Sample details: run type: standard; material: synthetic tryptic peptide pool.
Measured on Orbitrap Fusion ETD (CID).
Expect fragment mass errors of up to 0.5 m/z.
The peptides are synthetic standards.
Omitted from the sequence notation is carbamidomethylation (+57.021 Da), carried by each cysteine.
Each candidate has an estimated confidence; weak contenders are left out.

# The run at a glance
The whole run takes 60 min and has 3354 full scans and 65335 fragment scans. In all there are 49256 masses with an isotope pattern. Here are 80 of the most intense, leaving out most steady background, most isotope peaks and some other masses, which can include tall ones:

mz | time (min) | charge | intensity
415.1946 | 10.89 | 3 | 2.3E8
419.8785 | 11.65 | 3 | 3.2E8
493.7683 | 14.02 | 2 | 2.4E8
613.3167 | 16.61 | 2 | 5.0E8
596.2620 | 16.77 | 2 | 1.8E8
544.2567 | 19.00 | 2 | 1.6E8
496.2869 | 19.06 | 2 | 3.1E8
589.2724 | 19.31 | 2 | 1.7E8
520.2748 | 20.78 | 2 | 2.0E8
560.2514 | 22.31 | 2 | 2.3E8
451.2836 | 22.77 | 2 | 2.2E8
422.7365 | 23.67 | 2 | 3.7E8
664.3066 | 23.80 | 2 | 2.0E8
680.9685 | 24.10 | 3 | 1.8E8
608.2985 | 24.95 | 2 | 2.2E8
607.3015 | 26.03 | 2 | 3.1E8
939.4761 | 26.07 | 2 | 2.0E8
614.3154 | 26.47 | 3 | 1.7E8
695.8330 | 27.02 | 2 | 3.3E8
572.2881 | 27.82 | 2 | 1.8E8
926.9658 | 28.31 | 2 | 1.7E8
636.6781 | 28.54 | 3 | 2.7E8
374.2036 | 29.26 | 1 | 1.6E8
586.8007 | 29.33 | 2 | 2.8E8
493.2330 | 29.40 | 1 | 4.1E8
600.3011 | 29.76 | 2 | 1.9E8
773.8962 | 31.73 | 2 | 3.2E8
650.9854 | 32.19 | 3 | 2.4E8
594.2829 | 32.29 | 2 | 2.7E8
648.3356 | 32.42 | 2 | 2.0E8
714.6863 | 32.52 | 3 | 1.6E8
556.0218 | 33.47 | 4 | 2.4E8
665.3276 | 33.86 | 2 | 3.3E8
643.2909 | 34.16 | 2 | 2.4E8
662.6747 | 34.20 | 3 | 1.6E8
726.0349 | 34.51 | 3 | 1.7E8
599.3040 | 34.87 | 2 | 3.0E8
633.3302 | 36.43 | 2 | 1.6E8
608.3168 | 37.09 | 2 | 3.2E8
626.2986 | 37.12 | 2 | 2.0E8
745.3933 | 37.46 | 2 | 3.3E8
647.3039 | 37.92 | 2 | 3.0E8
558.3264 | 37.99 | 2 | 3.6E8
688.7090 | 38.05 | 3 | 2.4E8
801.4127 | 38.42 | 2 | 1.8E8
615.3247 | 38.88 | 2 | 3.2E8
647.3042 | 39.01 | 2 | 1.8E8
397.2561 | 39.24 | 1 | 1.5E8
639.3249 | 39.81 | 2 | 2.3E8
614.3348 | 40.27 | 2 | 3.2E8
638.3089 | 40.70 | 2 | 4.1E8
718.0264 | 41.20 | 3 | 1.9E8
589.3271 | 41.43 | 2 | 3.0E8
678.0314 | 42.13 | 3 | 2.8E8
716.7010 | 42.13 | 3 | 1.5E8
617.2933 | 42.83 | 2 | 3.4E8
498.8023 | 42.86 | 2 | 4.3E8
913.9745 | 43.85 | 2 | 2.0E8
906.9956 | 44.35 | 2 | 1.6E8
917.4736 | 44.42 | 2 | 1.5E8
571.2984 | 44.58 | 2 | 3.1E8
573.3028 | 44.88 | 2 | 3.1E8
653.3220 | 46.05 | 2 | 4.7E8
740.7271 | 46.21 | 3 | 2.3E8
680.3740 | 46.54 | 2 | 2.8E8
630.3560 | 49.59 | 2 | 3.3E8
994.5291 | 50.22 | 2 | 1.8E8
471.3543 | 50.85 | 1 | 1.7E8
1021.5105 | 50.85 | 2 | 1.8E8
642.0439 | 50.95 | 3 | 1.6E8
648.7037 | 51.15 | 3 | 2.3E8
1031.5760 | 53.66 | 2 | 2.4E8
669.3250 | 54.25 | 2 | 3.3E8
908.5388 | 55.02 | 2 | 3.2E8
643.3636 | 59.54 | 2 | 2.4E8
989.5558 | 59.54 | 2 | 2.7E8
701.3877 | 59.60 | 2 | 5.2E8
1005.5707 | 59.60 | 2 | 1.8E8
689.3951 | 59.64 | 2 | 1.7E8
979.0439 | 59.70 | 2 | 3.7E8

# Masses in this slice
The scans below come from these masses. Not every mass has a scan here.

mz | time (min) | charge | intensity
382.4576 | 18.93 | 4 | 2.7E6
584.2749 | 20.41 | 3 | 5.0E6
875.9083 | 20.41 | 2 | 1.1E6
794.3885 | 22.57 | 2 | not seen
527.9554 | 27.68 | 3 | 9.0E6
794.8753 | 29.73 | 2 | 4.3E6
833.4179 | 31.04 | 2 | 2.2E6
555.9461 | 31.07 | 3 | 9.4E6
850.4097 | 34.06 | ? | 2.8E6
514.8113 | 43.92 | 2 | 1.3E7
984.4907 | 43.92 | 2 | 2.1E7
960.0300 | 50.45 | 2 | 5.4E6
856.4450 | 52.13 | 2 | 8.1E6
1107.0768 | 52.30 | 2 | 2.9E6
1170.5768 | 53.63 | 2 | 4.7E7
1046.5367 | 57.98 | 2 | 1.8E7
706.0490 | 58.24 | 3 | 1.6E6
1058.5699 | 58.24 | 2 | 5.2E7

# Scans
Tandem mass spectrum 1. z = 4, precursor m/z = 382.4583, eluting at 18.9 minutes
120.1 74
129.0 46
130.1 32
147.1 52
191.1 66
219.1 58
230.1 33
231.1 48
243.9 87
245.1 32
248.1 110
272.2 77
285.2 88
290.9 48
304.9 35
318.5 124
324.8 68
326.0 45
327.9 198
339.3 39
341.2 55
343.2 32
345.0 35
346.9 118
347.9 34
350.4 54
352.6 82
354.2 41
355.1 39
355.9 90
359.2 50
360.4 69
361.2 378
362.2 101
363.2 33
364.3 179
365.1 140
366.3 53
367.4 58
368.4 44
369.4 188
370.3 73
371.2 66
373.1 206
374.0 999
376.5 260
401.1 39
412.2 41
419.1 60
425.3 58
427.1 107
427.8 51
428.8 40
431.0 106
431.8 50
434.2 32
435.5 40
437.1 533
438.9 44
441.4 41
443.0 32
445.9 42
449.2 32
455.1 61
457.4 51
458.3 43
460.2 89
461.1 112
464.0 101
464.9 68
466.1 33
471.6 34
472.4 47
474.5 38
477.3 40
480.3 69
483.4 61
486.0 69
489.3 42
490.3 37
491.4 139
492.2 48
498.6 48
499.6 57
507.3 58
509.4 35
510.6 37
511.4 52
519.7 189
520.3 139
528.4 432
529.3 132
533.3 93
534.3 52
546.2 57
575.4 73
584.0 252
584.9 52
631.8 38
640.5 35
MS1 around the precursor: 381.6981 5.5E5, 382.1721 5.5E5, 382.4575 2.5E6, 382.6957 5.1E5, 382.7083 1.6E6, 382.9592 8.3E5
Peaks accounted for:
mz,ion
147.1,y1 +K
248.1,y2 +T
361.2,y3 +L
489.3,y4 +Q
546.2,y5 +G
464.0,y8++ +HDQ
376.5,y10+++ +LS
491.4,b8++
519.7,b9++ +G
584.0,b10++ +Q
461.1,b12+++ +LT
528.4,y5-H2O
373.1,a3
120.1,F immonium
362.2,y3 isotope
529.3,y5-H2O isotope
Suggested sequence: PRFLSHDQGQLTK (prob. 99%)

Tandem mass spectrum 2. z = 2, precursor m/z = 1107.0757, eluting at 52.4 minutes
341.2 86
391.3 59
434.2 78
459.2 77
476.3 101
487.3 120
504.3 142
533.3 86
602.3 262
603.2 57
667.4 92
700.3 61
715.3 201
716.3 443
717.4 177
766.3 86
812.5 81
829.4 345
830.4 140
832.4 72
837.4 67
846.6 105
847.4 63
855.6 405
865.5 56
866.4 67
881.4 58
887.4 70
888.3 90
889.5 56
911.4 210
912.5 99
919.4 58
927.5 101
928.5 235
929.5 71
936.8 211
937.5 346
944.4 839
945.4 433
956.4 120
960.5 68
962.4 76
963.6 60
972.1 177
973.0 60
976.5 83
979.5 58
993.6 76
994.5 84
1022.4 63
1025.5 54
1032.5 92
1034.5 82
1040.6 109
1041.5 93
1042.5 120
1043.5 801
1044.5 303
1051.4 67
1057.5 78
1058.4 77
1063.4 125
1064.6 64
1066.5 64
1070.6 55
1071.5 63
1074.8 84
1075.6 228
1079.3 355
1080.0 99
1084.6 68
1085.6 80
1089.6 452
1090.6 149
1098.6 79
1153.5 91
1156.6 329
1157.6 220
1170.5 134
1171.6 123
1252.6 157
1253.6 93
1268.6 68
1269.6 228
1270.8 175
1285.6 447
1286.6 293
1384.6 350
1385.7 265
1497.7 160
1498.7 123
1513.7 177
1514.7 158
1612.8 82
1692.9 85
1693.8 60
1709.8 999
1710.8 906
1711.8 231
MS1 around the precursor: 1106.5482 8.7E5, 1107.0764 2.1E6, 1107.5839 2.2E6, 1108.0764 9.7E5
Peaks accounted for:
mz,ion
602.3,y5
716.3,y6 +N
944.4,y8 +DI
1043.5,y9 +V
1156.6,y10 +I
1285.6,y11 +E
1384.6,y12 +V
1513.7,y13 +E
1612.8,y14 +V
1709.8,y15 +P
855.6,y15++
937.5,y16++ +Y
993.6,y17++ +L
341.2,b3 +LNL
504.3,b4 +Y
700.3,b6 +PV
928.5,b8 +EV
1057.5,b9 +E
1170.5,b10 +I
1269.6,b11 +V
1497.7,b13 +DI
927.5,y8-NH3
1025.5,y9-H2O
1268.6,y11-NH3
1692.9,y15-NH3
812.5,b7-NH3
911.4,b8-NH3
1040.6,b9-NH3
1153.5,b10-NH3
1252.6,b11-NH3
476.3,a4
487.3,y4 or b4-NH3
829.4,y7 or b7
603.2,y5 isotope
717.4,y6 isotope
912.5,b8-NH3 isotope
929.5,b8 isotope
945.4,y8 isotope
1044.5,y9 isotope
1157.6,y10 isotope
1171.6,b10 isotope
1253.6,b11-NH3 isotope
1270.8,b11 isotope
1286.6,y11 isotope
1385.7,y12 isotope
1498.7,b13 isotope
1514.7,y13 isotope
1693.8,y15-NH3 isotope
1710.8,y15 isotope
Suggested sequence: LNLYPVEVEIVDINDNTPR (prob. 99%)

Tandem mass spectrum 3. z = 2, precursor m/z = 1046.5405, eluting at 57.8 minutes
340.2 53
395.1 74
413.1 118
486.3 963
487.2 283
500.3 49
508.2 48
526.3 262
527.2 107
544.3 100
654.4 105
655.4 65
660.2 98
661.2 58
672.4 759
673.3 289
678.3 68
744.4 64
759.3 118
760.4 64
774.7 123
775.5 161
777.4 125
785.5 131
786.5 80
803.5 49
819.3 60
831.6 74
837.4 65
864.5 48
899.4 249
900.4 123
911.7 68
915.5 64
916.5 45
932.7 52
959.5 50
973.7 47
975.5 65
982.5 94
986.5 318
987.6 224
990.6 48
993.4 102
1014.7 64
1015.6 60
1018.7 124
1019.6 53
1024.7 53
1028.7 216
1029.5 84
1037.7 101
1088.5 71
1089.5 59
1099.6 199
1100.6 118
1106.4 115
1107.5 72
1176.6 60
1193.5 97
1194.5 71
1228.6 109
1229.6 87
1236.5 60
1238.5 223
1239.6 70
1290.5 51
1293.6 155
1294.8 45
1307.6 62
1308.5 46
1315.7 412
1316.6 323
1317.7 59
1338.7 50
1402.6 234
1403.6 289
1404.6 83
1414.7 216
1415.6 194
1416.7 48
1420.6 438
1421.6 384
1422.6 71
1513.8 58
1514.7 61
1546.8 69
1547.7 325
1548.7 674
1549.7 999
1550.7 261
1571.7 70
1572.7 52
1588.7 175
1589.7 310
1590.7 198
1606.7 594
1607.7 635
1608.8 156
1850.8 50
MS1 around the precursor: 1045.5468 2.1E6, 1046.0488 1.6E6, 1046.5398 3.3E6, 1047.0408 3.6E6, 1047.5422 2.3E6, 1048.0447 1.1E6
Peaks accounted for:
mz,ion
486.3,y4
672.4,y5 +W
785.5,y6 +I
899.4,y7 +N
986.5,y8 +S
1099.6,y9 +L
1228.6,y10 +E
1315.7,y11 +S
1414.7,y12 +V
1513.8,y13 +V
678.3,b6
777.4,b7 +V
864.5,b8 +S
993.4,b9 +E
1106.4,b10 +L
1193.5,b11 +S
1307.6,b12 +N
1420.6,b13 +I
1606.7,b14 +W
654.4,y5-H2O
660.2,b6-H2O
759.3,b7-H2O
975.5,b9-H2O
1088.5,b10-H2O
1176.6,b11-NH3
1290.5,b12-NH3
1402.6,b13-H2O
1403.6,b13-NH3
1588.7,b14-H2O
1589.7,b14-NH3
1037.7,precursor-H2O++
487.2,y4 isotope
673.3,y5 isotope
786.5,y6 isotope
900.4,y7 isotope
987.6,y8 isotope
1100.6,y9 isotope
1107.5,b10 isotope
1194.5,b11 isotope
1229.6,y10 isotope
1308.5,b12 isotope
1316.6,y11 isotope
1404.6,b13-NH3 isotope
1415.6,y12 isotope
1421.6,b13 isotope
1514.7,y13 isotope
1590.7,b14-NH3 isotope
1607.7,b14 isotope
Suggested sequence: EFSSQVVSELSNIWPELK (prob. 90%)

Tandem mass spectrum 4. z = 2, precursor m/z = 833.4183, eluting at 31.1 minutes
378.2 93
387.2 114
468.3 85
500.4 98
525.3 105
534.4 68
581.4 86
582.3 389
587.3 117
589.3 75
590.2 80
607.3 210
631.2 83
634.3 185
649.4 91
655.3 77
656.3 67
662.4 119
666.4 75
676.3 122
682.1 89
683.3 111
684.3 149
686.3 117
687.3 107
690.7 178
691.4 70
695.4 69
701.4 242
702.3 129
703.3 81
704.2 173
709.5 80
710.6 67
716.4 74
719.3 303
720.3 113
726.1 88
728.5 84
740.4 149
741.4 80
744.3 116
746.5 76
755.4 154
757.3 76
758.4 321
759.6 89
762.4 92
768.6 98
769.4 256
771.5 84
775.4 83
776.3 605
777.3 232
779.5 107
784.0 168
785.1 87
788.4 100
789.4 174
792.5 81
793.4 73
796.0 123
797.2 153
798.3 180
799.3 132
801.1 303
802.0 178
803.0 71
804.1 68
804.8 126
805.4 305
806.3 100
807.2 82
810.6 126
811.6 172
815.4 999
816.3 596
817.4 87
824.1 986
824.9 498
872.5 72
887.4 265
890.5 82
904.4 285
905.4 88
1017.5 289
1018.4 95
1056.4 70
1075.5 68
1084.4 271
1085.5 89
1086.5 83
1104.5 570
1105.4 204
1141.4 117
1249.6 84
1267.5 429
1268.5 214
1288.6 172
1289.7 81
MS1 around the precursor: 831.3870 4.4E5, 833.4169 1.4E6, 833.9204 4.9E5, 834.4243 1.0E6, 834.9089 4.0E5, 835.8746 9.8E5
Peaks accounted for:
mz,ion
378.2,y4
525.3,y5 +F
582.3,y6 +G
719.3,y7 +H
776.3,y8 +G
904.4,y9 +Q
1017.5,y10 +L
1104.5,y11 +S
1267.5,y12 +Y
634.3,y12++
755.4,y14++ +EI
784.0,y15++ +G
649.4,b6
762.4,b7 +L
890.5,b8 +Q
1084.4,b10 +GH
1141.4,b11 +G
1288.6,b12 +F
746.5,y14-H2O++
631.2,b6-H2O
744.3,b7-H2O
872.5,b8-H2O
1056.4,a10
824.1,precursor-H2O++
720.3,y7 isotope
777.3,y8 isotope
905.4,y9 isotope
1018.4,y10 isotope
1085.5,b10 isotope
1105.4,y11 isotope
1268.5,y12 isotope
1289.7,b12 isotope
Suggested sequence: VGEIYSLQGHGFGSSK (prob. 99%)

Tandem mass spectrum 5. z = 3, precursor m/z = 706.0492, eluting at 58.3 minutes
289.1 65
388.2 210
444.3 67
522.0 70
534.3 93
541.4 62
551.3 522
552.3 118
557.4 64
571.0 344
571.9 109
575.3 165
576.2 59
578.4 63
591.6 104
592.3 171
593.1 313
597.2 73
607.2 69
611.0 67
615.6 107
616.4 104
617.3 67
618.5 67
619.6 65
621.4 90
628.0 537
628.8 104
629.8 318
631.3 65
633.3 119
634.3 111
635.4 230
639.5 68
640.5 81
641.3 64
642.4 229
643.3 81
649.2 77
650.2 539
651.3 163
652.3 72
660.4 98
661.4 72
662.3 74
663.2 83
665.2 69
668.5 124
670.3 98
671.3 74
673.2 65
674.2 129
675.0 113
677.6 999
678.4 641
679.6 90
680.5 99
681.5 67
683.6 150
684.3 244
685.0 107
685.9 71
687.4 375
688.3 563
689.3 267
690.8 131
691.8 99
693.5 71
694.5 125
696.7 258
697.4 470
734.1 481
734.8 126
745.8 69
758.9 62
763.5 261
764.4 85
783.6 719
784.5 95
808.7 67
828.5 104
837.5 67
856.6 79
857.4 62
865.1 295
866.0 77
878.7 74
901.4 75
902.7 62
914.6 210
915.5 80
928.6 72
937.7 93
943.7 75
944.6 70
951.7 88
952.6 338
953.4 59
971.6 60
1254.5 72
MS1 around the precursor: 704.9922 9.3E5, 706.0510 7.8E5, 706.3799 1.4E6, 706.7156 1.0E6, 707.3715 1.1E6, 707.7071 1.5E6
Peaks accounted for:
mz,ion
289.1,y2 +NR
388.2,y3 +V
551.3,y4 +Y
650.2,y5 +V
763.5,y6 +L
952.6,y17++
592.3,b11++
1254.5,b12 +A
628.0,b12++
677.6,b13++ +V
734.1,b14++ +L
783.6,b15++ +V
865.1,b16++ +Y
914.6,b17++ +V
971.6,b18++ +N
633.3,y5-NH3
668.5,b13-H2O++
552.3,y4 isotope
651.3,y5 isotope
764.4,y6 isotope
Suggested sequence: VLPGLM(ox)CPAIDAVLVYVNR (prob. 90%)

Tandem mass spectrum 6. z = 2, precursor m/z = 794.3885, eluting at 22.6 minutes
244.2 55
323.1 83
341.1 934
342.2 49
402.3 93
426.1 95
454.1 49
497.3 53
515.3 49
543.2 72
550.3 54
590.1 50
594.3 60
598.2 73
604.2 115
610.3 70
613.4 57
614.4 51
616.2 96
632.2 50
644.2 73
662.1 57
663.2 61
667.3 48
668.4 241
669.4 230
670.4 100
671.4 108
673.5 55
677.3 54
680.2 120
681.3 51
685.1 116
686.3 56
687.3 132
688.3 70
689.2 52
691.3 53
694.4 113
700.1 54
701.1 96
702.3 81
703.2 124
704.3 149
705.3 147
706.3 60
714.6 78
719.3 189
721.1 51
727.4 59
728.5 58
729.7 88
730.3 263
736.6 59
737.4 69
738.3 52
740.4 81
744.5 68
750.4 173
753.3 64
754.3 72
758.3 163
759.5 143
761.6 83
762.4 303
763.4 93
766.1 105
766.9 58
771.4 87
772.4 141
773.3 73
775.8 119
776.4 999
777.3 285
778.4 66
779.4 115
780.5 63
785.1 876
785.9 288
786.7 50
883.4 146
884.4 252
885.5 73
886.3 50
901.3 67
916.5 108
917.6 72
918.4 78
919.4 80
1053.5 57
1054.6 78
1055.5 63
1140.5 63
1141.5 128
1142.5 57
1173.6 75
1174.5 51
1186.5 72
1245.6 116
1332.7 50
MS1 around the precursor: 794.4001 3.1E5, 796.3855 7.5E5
Peaks accounted for: -
Suggested sequence: none found

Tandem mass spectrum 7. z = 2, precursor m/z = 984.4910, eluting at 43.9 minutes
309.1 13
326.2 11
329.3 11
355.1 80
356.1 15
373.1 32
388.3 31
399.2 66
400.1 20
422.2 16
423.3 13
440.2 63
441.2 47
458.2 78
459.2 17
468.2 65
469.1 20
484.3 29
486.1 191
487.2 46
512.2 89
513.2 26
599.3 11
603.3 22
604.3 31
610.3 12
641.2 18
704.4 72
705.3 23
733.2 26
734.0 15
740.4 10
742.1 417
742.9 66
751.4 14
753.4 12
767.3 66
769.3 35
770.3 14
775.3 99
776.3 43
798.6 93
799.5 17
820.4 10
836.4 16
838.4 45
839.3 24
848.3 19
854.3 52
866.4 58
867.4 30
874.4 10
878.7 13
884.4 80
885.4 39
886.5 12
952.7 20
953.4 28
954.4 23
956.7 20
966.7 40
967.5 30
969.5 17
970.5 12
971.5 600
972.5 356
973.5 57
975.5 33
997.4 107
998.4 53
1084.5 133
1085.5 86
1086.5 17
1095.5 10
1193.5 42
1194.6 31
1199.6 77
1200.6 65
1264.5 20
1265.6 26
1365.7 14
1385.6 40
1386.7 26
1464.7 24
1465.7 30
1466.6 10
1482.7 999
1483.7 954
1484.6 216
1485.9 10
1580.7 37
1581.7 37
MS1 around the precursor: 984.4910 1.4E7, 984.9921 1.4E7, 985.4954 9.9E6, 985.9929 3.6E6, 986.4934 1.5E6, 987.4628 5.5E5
Peaks accounted for:
mz,ion
388.3,y4
603.3,y6 +NT
704.4,y7 +T
775.3,y8 +A
971.5,y10 +PV
1084.5,y11 +I
1199.6,y12 +D
1385.6,y13 +W
1482.7,y14 +P
742.1,y14++
798.6,y15++ +I
373.1,b4
486.1,b5 +I
769.3,b7 +PW
884.4,b8 +D
997.4,b9 +I
1193.5,b11 +PV
1264.5,b12 +A
1365.7,b13 +T
1580.7,b15 +NT
953.4,y10-H2O
1464.7,y14-H2O
1465.7,y14-NH3
355.1,b4-H2O
468.2,b5-H2O
866.4,b8-H2O
458.2,a5
975.5,precursor-H2O++
356.1,b4-H2O isotope
469.1,b5-H2O isotope
487.2,b5 isotope
705.3,y7 isotope
770.3,b7 isotope
776.3,y8 isotope
867.4,b8-H2O isotope
885.4,b8 isotope
972.5,y10 isotope
998.4,b9 isotope
1085.5,y11 isotope
1194.6,b11 isotope
1200.6,y12 isotope
1386.7,y13 isotope
1466.6,y14-NH3 isotope
1483.7,y14 isotope
1581.7,b15 isotope
Suggested sequence: EGADIPWDIPVATNTPSGK (prob. 99%)

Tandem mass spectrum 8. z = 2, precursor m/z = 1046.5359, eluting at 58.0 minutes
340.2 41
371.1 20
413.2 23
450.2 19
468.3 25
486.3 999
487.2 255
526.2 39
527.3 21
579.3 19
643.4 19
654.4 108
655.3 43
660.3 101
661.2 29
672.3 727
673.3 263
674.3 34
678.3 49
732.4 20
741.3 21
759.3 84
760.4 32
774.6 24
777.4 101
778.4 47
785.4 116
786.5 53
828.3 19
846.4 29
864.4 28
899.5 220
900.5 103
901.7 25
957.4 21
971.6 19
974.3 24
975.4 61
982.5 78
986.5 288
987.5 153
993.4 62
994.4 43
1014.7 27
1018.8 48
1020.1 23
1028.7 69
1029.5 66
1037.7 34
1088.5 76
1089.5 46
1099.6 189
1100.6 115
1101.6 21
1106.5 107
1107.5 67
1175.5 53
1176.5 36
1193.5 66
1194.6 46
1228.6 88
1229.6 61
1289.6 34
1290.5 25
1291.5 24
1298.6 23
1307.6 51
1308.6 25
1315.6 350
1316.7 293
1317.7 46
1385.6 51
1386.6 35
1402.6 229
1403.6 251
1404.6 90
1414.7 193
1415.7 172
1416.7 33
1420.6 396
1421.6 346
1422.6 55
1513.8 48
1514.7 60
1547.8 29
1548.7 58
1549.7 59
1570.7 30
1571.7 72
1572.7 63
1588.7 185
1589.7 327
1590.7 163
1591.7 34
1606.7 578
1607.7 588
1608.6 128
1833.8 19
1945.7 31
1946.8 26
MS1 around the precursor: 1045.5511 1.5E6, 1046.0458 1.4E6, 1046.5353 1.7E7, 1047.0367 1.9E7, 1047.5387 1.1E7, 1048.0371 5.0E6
The same precursor as scan 3 and at about the same time. The peaks in common include scan 3's y6, y7, y8, y9, y10, y11, y12 and y13.
Peaks accounted for:
mz,ion
486.3,y4
672.3,y5 +W
785.4,y6 +I
899.5,y7 +N
986.5,y8 +S
1099.6,y9 +L
1228.6,y10 +E
1315.6,y11 +S
1414.7,y12 +V
1513.8,y13 +V
579.3,b5
678.3,b6 +V
777.4,b7 +V
864.4,b8 +S
993.4,b9 +E
1106.5,b10 +L
1193.5,b11 +S
1307.6,b12 +N
1420.6,b13 +I
1606.7,b14 +W
371.1,y3-H2O
468.3,y4-H2O
654.4,y5-H2O
1298.6,y11-NH3
660.3,b6-H2O
759.3,b7-H2O
846.4,b8-H2O
975.4,b9-H2O
1088.5,b10-H2O
1175.5,b11-H2O
1289.6,b12-H2O
1402.6,b13-H2O
1403.6,b13-NH3
1588.7,b14-H2O
1589.7,b14-NH3
487.2,y4 isotope
673.3,y5 isotope
778.4,b7 isotope
786.5,y6 isotope
900.5,y7 isotope
987.5,y8 isotope
994.4,b9 isotope
1100.6,y9 isotope
1107.5,b10 isotope
1194.6,b11 isotope
1229.6,y10 isotope
1308.6,b12 isotope
1316.7,y11 isotope
1404.6,b13-NH3 isotope
1415.7,y12 isotope
1421.6,b13 isotope
1590.7,b14-NH3 isotope
1607.7,b14 isotope
Suggested sequence: EFSSQVVSELSNIWPELK (prob. 99%)

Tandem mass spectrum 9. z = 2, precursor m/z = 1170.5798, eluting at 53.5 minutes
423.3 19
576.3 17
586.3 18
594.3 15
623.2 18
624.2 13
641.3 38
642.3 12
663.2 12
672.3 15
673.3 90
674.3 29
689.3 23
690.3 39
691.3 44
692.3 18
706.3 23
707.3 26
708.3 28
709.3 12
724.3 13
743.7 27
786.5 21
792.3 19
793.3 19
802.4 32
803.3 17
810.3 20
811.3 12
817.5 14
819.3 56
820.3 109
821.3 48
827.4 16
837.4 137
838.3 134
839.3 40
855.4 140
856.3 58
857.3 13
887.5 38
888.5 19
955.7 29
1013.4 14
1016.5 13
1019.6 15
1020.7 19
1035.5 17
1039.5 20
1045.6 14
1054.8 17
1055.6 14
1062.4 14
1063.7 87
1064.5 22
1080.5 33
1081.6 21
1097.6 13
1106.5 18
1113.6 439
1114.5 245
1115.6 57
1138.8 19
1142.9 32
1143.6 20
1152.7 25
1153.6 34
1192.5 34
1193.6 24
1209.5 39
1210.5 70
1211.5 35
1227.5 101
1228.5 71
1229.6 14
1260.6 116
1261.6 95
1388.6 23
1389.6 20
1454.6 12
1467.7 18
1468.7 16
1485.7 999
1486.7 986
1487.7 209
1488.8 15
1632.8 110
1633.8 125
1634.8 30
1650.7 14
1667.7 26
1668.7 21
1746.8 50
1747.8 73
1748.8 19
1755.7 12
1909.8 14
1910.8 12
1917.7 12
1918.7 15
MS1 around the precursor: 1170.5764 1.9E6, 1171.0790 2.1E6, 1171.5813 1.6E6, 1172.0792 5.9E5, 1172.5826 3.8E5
Peaks accounted for:
mz,ion
673.3,y5
786.5,y6 +L
887.5,y7 +T
1016.5,y8 +E
1113.6,y9 +P
1260.6,y10 +F
1388.6,y11 +Q
1485.7,y12 +P
1632.8,y13 +F
1746.8,y14 +N
1063.7,y17++ +SEY
708.3,b6
855.4,b7 +F
1080.5,b9 +PQ
1227.5,b10 +F
1667.7,b14
690.3,b6-H2O
691.3,b6-NH3
837.4,b7-H2O
1209.5,b10-H2O
1210.5,b10-NH3
674.3,y5 isotope
692.3,b6-NH3 isotope
709.3,b6 isotope
856.3,b7 isotope
888.5,y7 isotope
1081.6,b9 isotope
1114.5,y9 isotope
1211.5,b10-NH3 isotope
1228.5,b10 isotope
1261.6,y10 isotope
1389.6,y11 isotope
1486.7,y12 isotope
1633.8,y13 isotope
1668.7,b14 isotope
Suggested sequence: TLSEYNFPQFPETLSYLYK (prob. 99%)

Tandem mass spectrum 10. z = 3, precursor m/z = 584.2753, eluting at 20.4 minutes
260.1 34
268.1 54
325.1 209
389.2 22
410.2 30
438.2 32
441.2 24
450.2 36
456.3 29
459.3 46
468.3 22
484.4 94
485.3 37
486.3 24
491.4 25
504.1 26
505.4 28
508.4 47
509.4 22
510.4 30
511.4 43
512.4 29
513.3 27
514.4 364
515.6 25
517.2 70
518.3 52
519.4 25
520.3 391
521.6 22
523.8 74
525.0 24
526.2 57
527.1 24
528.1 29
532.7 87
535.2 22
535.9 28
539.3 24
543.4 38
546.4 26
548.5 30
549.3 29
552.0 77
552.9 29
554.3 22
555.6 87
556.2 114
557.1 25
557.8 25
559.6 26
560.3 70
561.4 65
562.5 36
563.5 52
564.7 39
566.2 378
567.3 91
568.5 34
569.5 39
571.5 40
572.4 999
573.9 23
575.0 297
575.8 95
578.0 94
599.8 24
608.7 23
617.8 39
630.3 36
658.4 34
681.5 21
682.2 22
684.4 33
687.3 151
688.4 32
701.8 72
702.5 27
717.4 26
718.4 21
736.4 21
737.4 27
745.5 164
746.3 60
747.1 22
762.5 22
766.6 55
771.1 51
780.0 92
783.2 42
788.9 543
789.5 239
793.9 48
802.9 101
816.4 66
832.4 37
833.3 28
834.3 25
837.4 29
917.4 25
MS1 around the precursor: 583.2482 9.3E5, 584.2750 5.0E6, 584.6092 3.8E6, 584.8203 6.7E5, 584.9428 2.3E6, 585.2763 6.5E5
Peaks accounted for:
mz,ion
260.1,y2 +LK
389.2,y3 +E
517.2,y4 +Q
630.3,y5 +L
687.3,y6 +G
745.5,y14++
788.9,y15++ +S
555.6,y16+++ +S
532.7,b11++
802.9,b16++
780.0,y15-H2O++
688.4,y6 isotope
Suggested sequence: SSSSSSHSSTEGLQELK (prob. 99%)

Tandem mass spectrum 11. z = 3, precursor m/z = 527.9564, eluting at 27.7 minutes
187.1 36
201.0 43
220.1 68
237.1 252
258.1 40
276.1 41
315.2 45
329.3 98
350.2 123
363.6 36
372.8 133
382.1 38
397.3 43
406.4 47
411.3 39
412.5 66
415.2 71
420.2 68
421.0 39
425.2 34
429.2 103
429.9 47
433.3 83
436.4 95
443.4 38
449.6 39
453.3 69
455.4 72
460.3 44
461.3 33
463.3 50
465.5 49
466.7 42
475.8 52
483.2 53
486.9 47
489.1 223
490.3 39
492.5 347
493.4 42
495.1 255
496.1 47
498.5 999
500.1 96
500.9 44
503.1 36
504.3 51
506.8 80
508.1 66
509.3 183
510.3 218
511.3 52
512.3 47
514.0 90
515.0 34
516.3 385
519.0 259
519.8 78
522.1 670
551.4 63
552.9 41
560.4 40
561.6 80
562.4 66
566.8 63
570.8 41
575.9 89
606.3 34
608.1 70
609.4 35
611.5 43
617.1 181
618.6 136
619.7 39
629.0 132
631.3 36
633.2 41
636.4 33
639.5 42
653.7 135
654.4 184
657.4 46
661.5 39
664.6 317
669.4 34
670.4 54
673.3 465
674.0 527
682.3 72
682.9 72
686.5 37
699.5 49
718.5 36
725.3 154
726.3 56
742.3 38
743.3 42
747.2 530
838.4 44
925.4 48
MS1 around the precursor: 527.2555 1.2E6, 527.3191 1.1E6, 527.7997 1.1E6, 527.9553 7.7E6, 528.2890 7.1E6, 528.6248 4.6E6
Peaks accounted for:
mz,ion
276.1,y3 +GEA
460.3,y5 +LA
725.3,y8 +GAH
838.4,y9 +L
925.4,y10 +S
617.1,y13++ +IGH
673.3,y14++ +L
495.1,y15+++ +H
237.1,b2 +VH
350.2,b3 +L
657.4,b6 +IGH
372.8,b7++ +S
429.2,b8++ +L
618.6,b12++
653.7,b13++ +A
436.4,b13+++
747.2,b15++ +GE
498.5,b15+++
522.1,precursor-H2O+++
Suggested sequence: VHLIGHSLGAHLAGEA (prob. 99%)

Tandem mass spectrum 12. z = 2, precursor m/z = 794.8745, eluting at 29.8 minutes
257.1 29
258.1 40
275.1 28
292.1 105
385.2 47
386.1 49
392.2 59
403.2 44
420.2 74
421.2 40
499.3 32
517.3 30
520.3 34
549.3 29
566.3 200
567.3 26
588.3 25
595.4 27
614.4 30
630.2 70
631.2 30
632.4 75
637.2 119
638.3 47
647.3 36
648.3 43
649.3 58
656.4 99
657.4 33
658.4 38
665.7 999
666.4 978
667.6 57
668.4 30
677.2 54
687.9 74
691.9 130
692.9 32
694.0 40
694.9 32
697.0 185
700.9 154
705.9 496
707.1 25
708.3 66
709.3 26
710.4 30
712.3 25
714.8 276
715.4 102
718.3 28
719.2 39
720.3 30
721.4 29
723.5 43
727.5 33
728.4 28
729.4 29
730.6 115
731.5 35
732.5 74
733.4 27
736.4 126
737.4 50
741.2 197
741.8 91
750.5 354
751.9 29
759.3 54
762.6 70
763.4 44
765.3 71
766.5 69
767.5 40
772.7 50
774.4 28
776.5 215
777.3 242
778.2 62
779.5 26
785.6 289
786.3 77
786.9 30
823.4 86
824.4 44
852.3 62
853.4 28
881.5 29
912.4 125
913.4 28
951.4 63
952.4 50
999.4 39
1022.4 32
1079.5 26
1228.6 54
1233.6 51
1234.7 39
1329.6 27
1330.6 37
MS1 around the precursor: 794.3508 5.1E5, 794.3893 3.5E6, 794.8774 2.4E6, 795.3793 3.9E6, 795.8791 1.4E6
Peaks accounted for:
mz,ion
677.2,y7
881.5,y9 +GF
637.2,b5
708.3,b6 +A
765.3,b7 +G
912.4,b8 +F
999.4,b9 +S
1228.6,b11 +TQ
1329.6,b12 +T
665.7,b12++
714.8,b13++ +V
750.5,b14++ +A
705.9,b13-H2O++
785.6,precursor-H2O++
638.3,b5 isotope
709.3,b6 isotope
913.4,b8 isotope
Suggested sequence: LHCPEAGFSTQTVAA (prob. 99%)

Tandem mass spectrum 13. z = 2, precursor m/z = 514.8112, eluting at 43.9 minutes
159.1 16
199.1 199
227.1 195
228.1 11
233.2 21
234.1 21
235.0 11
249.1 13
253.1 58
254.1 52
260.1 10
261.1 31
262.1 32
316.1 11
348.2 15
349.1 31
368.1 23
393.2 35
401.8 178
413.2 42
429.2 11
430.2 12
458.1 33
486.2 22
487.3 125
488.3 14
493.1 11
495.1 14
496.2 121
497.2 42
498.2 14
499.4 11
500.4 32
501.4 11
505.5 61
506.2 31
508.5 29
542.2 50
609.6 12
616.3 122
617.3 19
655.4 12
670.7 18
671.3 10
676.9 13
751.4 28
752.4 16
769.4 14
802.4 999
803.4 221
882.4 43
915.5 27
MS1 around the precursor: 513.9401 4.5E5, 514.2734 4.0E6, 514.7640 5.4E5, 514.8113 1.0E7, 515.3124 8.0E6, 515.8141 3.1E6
Peaks accounted for:
mz,ion
487.3,y5
616.3,y6 +E
802.4,y7 +W
401.8,y7++
915.5,y8 +L
227.1,b2 +LL
542.2,b4 +WE
769.4,b7 +GGL
882.4,b8 +I
751.4,b7-H2O
199.1,a2
488.3,y5 isotope
617.3,y6 isotope
752.4,b7-H2O isotope
803.4,y7 isotope
Suggested sequence: LLWEGGLIK (prob. 99%)

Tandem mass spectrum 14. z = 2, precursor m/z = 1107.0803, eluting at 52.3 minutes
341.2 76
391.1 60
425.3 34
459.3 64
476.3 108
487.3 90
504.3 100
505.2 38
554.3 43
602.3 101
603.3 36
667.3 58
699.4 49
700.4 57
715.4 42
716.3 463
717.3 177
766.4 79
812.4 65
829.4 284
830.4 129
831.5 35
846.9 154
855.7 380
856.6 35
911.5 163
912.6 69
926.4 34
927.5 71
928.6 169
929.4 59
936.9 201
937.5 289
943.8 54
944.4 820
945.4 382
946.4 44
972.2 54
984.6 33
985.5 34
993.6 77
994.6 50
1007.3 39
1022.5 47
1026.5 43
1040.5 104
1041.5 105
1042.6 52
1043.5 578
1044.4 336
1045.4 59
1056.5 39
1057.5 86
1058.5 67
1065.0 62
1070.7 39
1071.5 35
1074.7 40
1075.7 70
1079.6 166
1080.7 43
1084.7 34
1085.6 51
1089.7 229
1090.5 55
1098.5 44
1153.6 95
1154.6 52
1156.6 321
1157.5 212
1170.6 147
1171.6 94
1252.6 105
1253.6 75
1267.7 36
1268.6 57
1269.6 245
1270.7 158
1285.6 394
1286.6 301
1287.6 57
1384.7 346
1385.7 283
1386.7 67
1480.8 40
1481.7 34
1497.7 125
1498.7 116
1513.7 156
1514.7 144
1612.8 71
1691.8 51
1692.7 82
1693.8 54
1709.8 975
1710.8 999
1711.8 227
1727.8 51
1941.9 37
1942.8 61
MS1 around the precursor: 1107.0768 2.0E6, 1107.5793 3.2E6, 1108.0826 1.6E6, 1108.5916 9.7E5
The same precursor as scan 2 and at about the same time. The peaks in common include that scan's y10, y11, y12, y13, y14, y15, y15++ and y17++.
Peaks accounted for:
mz,ion
487.3,y4
602.3,y5 +D
716.3,y6 +N
944.4,y8 +DI
1043.5,y9 +V
1156.6,y10 +I
1285.6,y11 +E
1384.7,y12 +V
1513.7,y13 +E
1612.8,y14 +V
1709.8,y15 +P
855.7,y15++
936.9,y16++ +Y
993.6,y17++ +L
341.2,b3 +LNL
504.3,b4 +Y
700.4,b6 +PV
928.6,b8 +EV
1057.5,b9 +E
1170.6,b10 +I
1269.6,b11 +V
1497.7,b13 +DI
1941.9,b17
699.4,y6-NH3
926.4,y8-H2O
1026.5,y9-NH3
1267.7,y11-H2O
1268.6,y11-NH3
1691.8,y15-H2O
1692.7,y15-NH3
1041.5,y18-H2O++
911.5,b8-NH3
1040.5,b9-NH3
1153.6,b10-NH3
1252.6,b11-NH3
1480.8,b13-NH3
476.3,a4
829.4,y7 or b7
505.2,b4 isotope
603.3,y5 isotope
717.3,y6 isotope
912.6,b8-NH3 isotope
929.4,b8 isotope
945.4,y8 isotope
1044.4,y9 isotope
1058.5,b9 isotope
1154.6,b10-NH3 isotope
1157.5,y10 isotope
1171.6,b10 isotope
1253.6,b11-NH3 isotope
1270.7,b11 isotope
1286.6,y11 isotope
1385.7,y12 isotope
1481.7,b13-NH3 isotope
1498.7,b13 isotope
1514.7,y13 isotope
1693.8,y15-NH3 isotope
1710.8,y15 isotope
Suggested sequence: LNLYPVEVEIVDINDNTPR (prob. 99%)

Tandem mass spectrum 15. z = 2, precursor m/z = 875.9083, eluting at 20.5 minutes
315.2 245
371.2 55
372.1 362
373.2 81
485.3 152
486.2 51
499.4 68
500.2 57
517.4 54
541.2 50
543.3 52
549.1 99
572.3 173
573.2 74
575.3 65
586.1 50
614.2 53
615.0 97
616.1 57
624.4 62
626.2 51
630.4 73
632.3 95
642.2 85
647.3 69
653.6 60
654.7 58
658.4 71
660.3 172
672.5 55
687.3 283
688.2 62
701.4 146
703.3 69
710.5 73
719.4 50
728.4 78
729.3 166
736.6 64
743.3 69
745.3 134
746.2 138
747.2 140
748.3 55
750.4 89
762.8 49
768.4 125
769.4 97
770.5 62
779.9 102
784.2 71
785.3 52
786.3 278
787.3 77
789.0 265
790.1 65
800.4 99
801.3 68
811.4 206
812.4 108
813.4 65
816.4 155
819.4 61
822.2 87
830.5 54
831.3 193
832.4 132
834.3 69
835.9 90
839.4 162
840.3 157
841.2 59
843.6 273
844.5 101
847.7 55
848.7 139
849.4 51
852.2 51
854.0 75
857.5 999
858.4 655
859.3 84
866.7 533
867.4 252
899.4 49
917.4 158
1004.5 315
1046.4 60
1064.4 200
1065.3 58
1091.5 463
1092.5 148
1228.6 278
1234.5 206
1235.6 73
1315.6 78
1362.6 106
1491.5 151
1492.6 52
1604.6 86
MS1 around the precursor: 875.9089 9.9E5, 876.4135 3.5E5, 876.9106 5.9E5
Same neutral mass as scan 10, in a different charge state and at about the same time. Shared peaks include that scan's y4, y5, y6, y14++ and y15++.
Peaks accounted for:
mz,ion
517.4,y4
630.4,y5 +L
687.3,y6 +G
816.4,y7 +E
917.4,y8 +T
1004.5,y9 +S
1091.5,y10 +S
1228.6,y11 +H
615.0,y11++
1315.6,y12 +S
658.4,y12++
745.3,y14++ +SS
789.0,y15++ +S
660.3,b7
747.2,b8 +S
834.3,b9 +S
1064.4,b11 +TE
1234.5,b13 +GL
1362.6,b14 +Q
1491.5,b15 +E
1604.6,b16 +L
371.2,y3-H2O
372.1,y3-NH3
899.4,y8-H2O
642.2,b7-H2O
1046.4,b11-H2O
632.3,a7
866.7,precursor-H2O++
373.2,y3-NH3 isotope
688.2,y6 isotope
748.3,b8 isotope
1065.3,b11 isotope
1092.5,y10 isotope
1235.6,b13 isotope
1492.6,b15 isotope
Suggested sequence: SSSSSSHSSTEGLQELK (prob. 99%)

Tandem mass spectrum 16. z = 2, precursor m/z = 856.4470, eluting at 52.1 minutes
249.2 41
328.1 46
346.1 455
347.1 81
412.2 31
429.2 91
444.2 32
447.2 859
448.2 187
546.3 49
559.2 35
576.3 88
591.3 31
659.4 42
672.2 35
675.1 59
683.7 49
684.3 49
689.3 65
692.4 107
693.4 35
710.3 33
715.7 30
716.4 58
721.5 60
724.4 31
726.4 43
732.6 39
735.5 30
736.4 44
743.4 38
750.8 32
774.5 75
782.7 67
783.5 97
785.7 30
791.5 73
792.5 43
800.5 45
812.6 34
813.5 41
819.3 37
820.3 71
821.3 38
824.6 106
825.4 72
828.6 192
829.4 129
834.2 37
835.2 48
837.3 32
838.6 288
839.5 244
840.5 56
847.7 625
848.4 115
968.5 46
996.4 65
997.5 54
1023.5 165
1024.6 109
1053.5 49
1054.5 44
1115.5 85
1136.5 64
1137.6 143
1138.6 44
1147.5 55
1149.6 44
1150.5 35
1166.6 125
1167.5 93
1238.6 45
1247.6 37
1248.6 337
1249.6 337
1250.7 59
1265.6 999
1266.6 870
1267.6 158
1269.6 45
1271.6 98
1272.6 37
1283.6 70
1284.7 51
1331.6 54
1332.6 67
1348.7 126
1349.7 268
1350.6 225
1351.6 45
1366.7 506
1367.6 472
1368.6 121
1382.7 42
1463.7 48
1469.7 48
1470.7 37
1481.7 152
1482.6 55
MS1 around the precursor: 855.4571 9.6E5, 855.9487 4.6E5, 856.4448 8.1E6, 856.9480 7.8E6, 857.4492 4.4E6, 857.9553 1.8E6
Peaks accounted for:
mz,ion
249.2,y2 +TE
346.1,y3 +P
447.2,y4 +T
546.3,y5 +V
659.4,y6 +L
716.4,y7 +G
829.4,y8 +L
1023.5,y10 +GH
1136.5,y11 +L
1283.6,y12 +F
1469.7,y13 +W
429.2,b3 +QNW
576.3,b4 +F
689.3,b5 +L
996.4,b8 +GHL
1053.5,b9 +G
1166.6,b10 +L
1265.6,b11 +V
1366.7,b12 +T
1463.7,b13 +P
328.1,y3-H2O
412.2,b3-NH3
559.2,b4-NH3
672.2,b5-NH3
1149.6,b10-NH3
1247.6,b11-H2O
1248.6,b11-NH3
1348.7,b12-H2O
1349.7,b12-NH3
968.5,a8
847.7,precursor-H2O++
448.2,y4 isotope
1024.6,y10 isotope
1150.5,b10-NH3 isotope
1167.5,b10 isotope
1266.6,b11 isotope
1284.7,y12 isotope
1350.6,b12-NH3 isotope
1367.6,b12 isotope
1470.7,y13 isotope
Suggested sequence: QNWFLGHLGLVTPTE (prob. 99%)

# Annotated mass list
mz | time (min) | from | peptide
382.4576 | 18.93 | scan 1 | PRFLSHDQGQLTK
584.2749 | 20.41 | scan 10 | SSSSSSHSSTEGLQELK
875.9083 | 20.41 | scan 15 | SSSSSSHSSTEGLQELK
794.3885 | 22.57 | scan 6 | unlabelled
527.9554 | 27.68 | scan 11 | VHLIGHSLGAHLAGEA
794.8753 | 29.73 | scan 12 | LHCPEAGFSTQTVAA
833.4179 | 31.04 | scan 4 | VGEIYSLQGHGFGSSK
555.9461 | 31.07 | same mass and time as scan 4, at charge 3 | VGEIYSLQGHGFGSSK
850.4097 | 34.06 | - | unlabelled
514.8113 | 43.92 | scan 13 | LLWEGGLIK
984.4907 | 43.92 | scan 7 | EGADIPWDIPVATNTPSGK
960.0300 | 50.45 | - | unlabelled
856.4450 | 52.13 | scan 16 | QNWFLGHLGLVTPTE
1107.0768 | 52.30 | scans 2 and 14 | LNLYPVEVEIVDINDNTPR
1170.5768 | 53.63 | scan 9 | TLSEYNFPQFPETLSYLYK
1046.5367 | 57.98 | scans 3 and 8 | EFSSQVVSELSNIWPELK
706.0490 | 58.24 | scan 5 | VLPGLM(ox)CPAIDAVLVYVNR
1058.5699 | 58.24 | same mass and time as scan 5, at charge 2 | VLPGLM(ox)CPAIDAVLVYVNR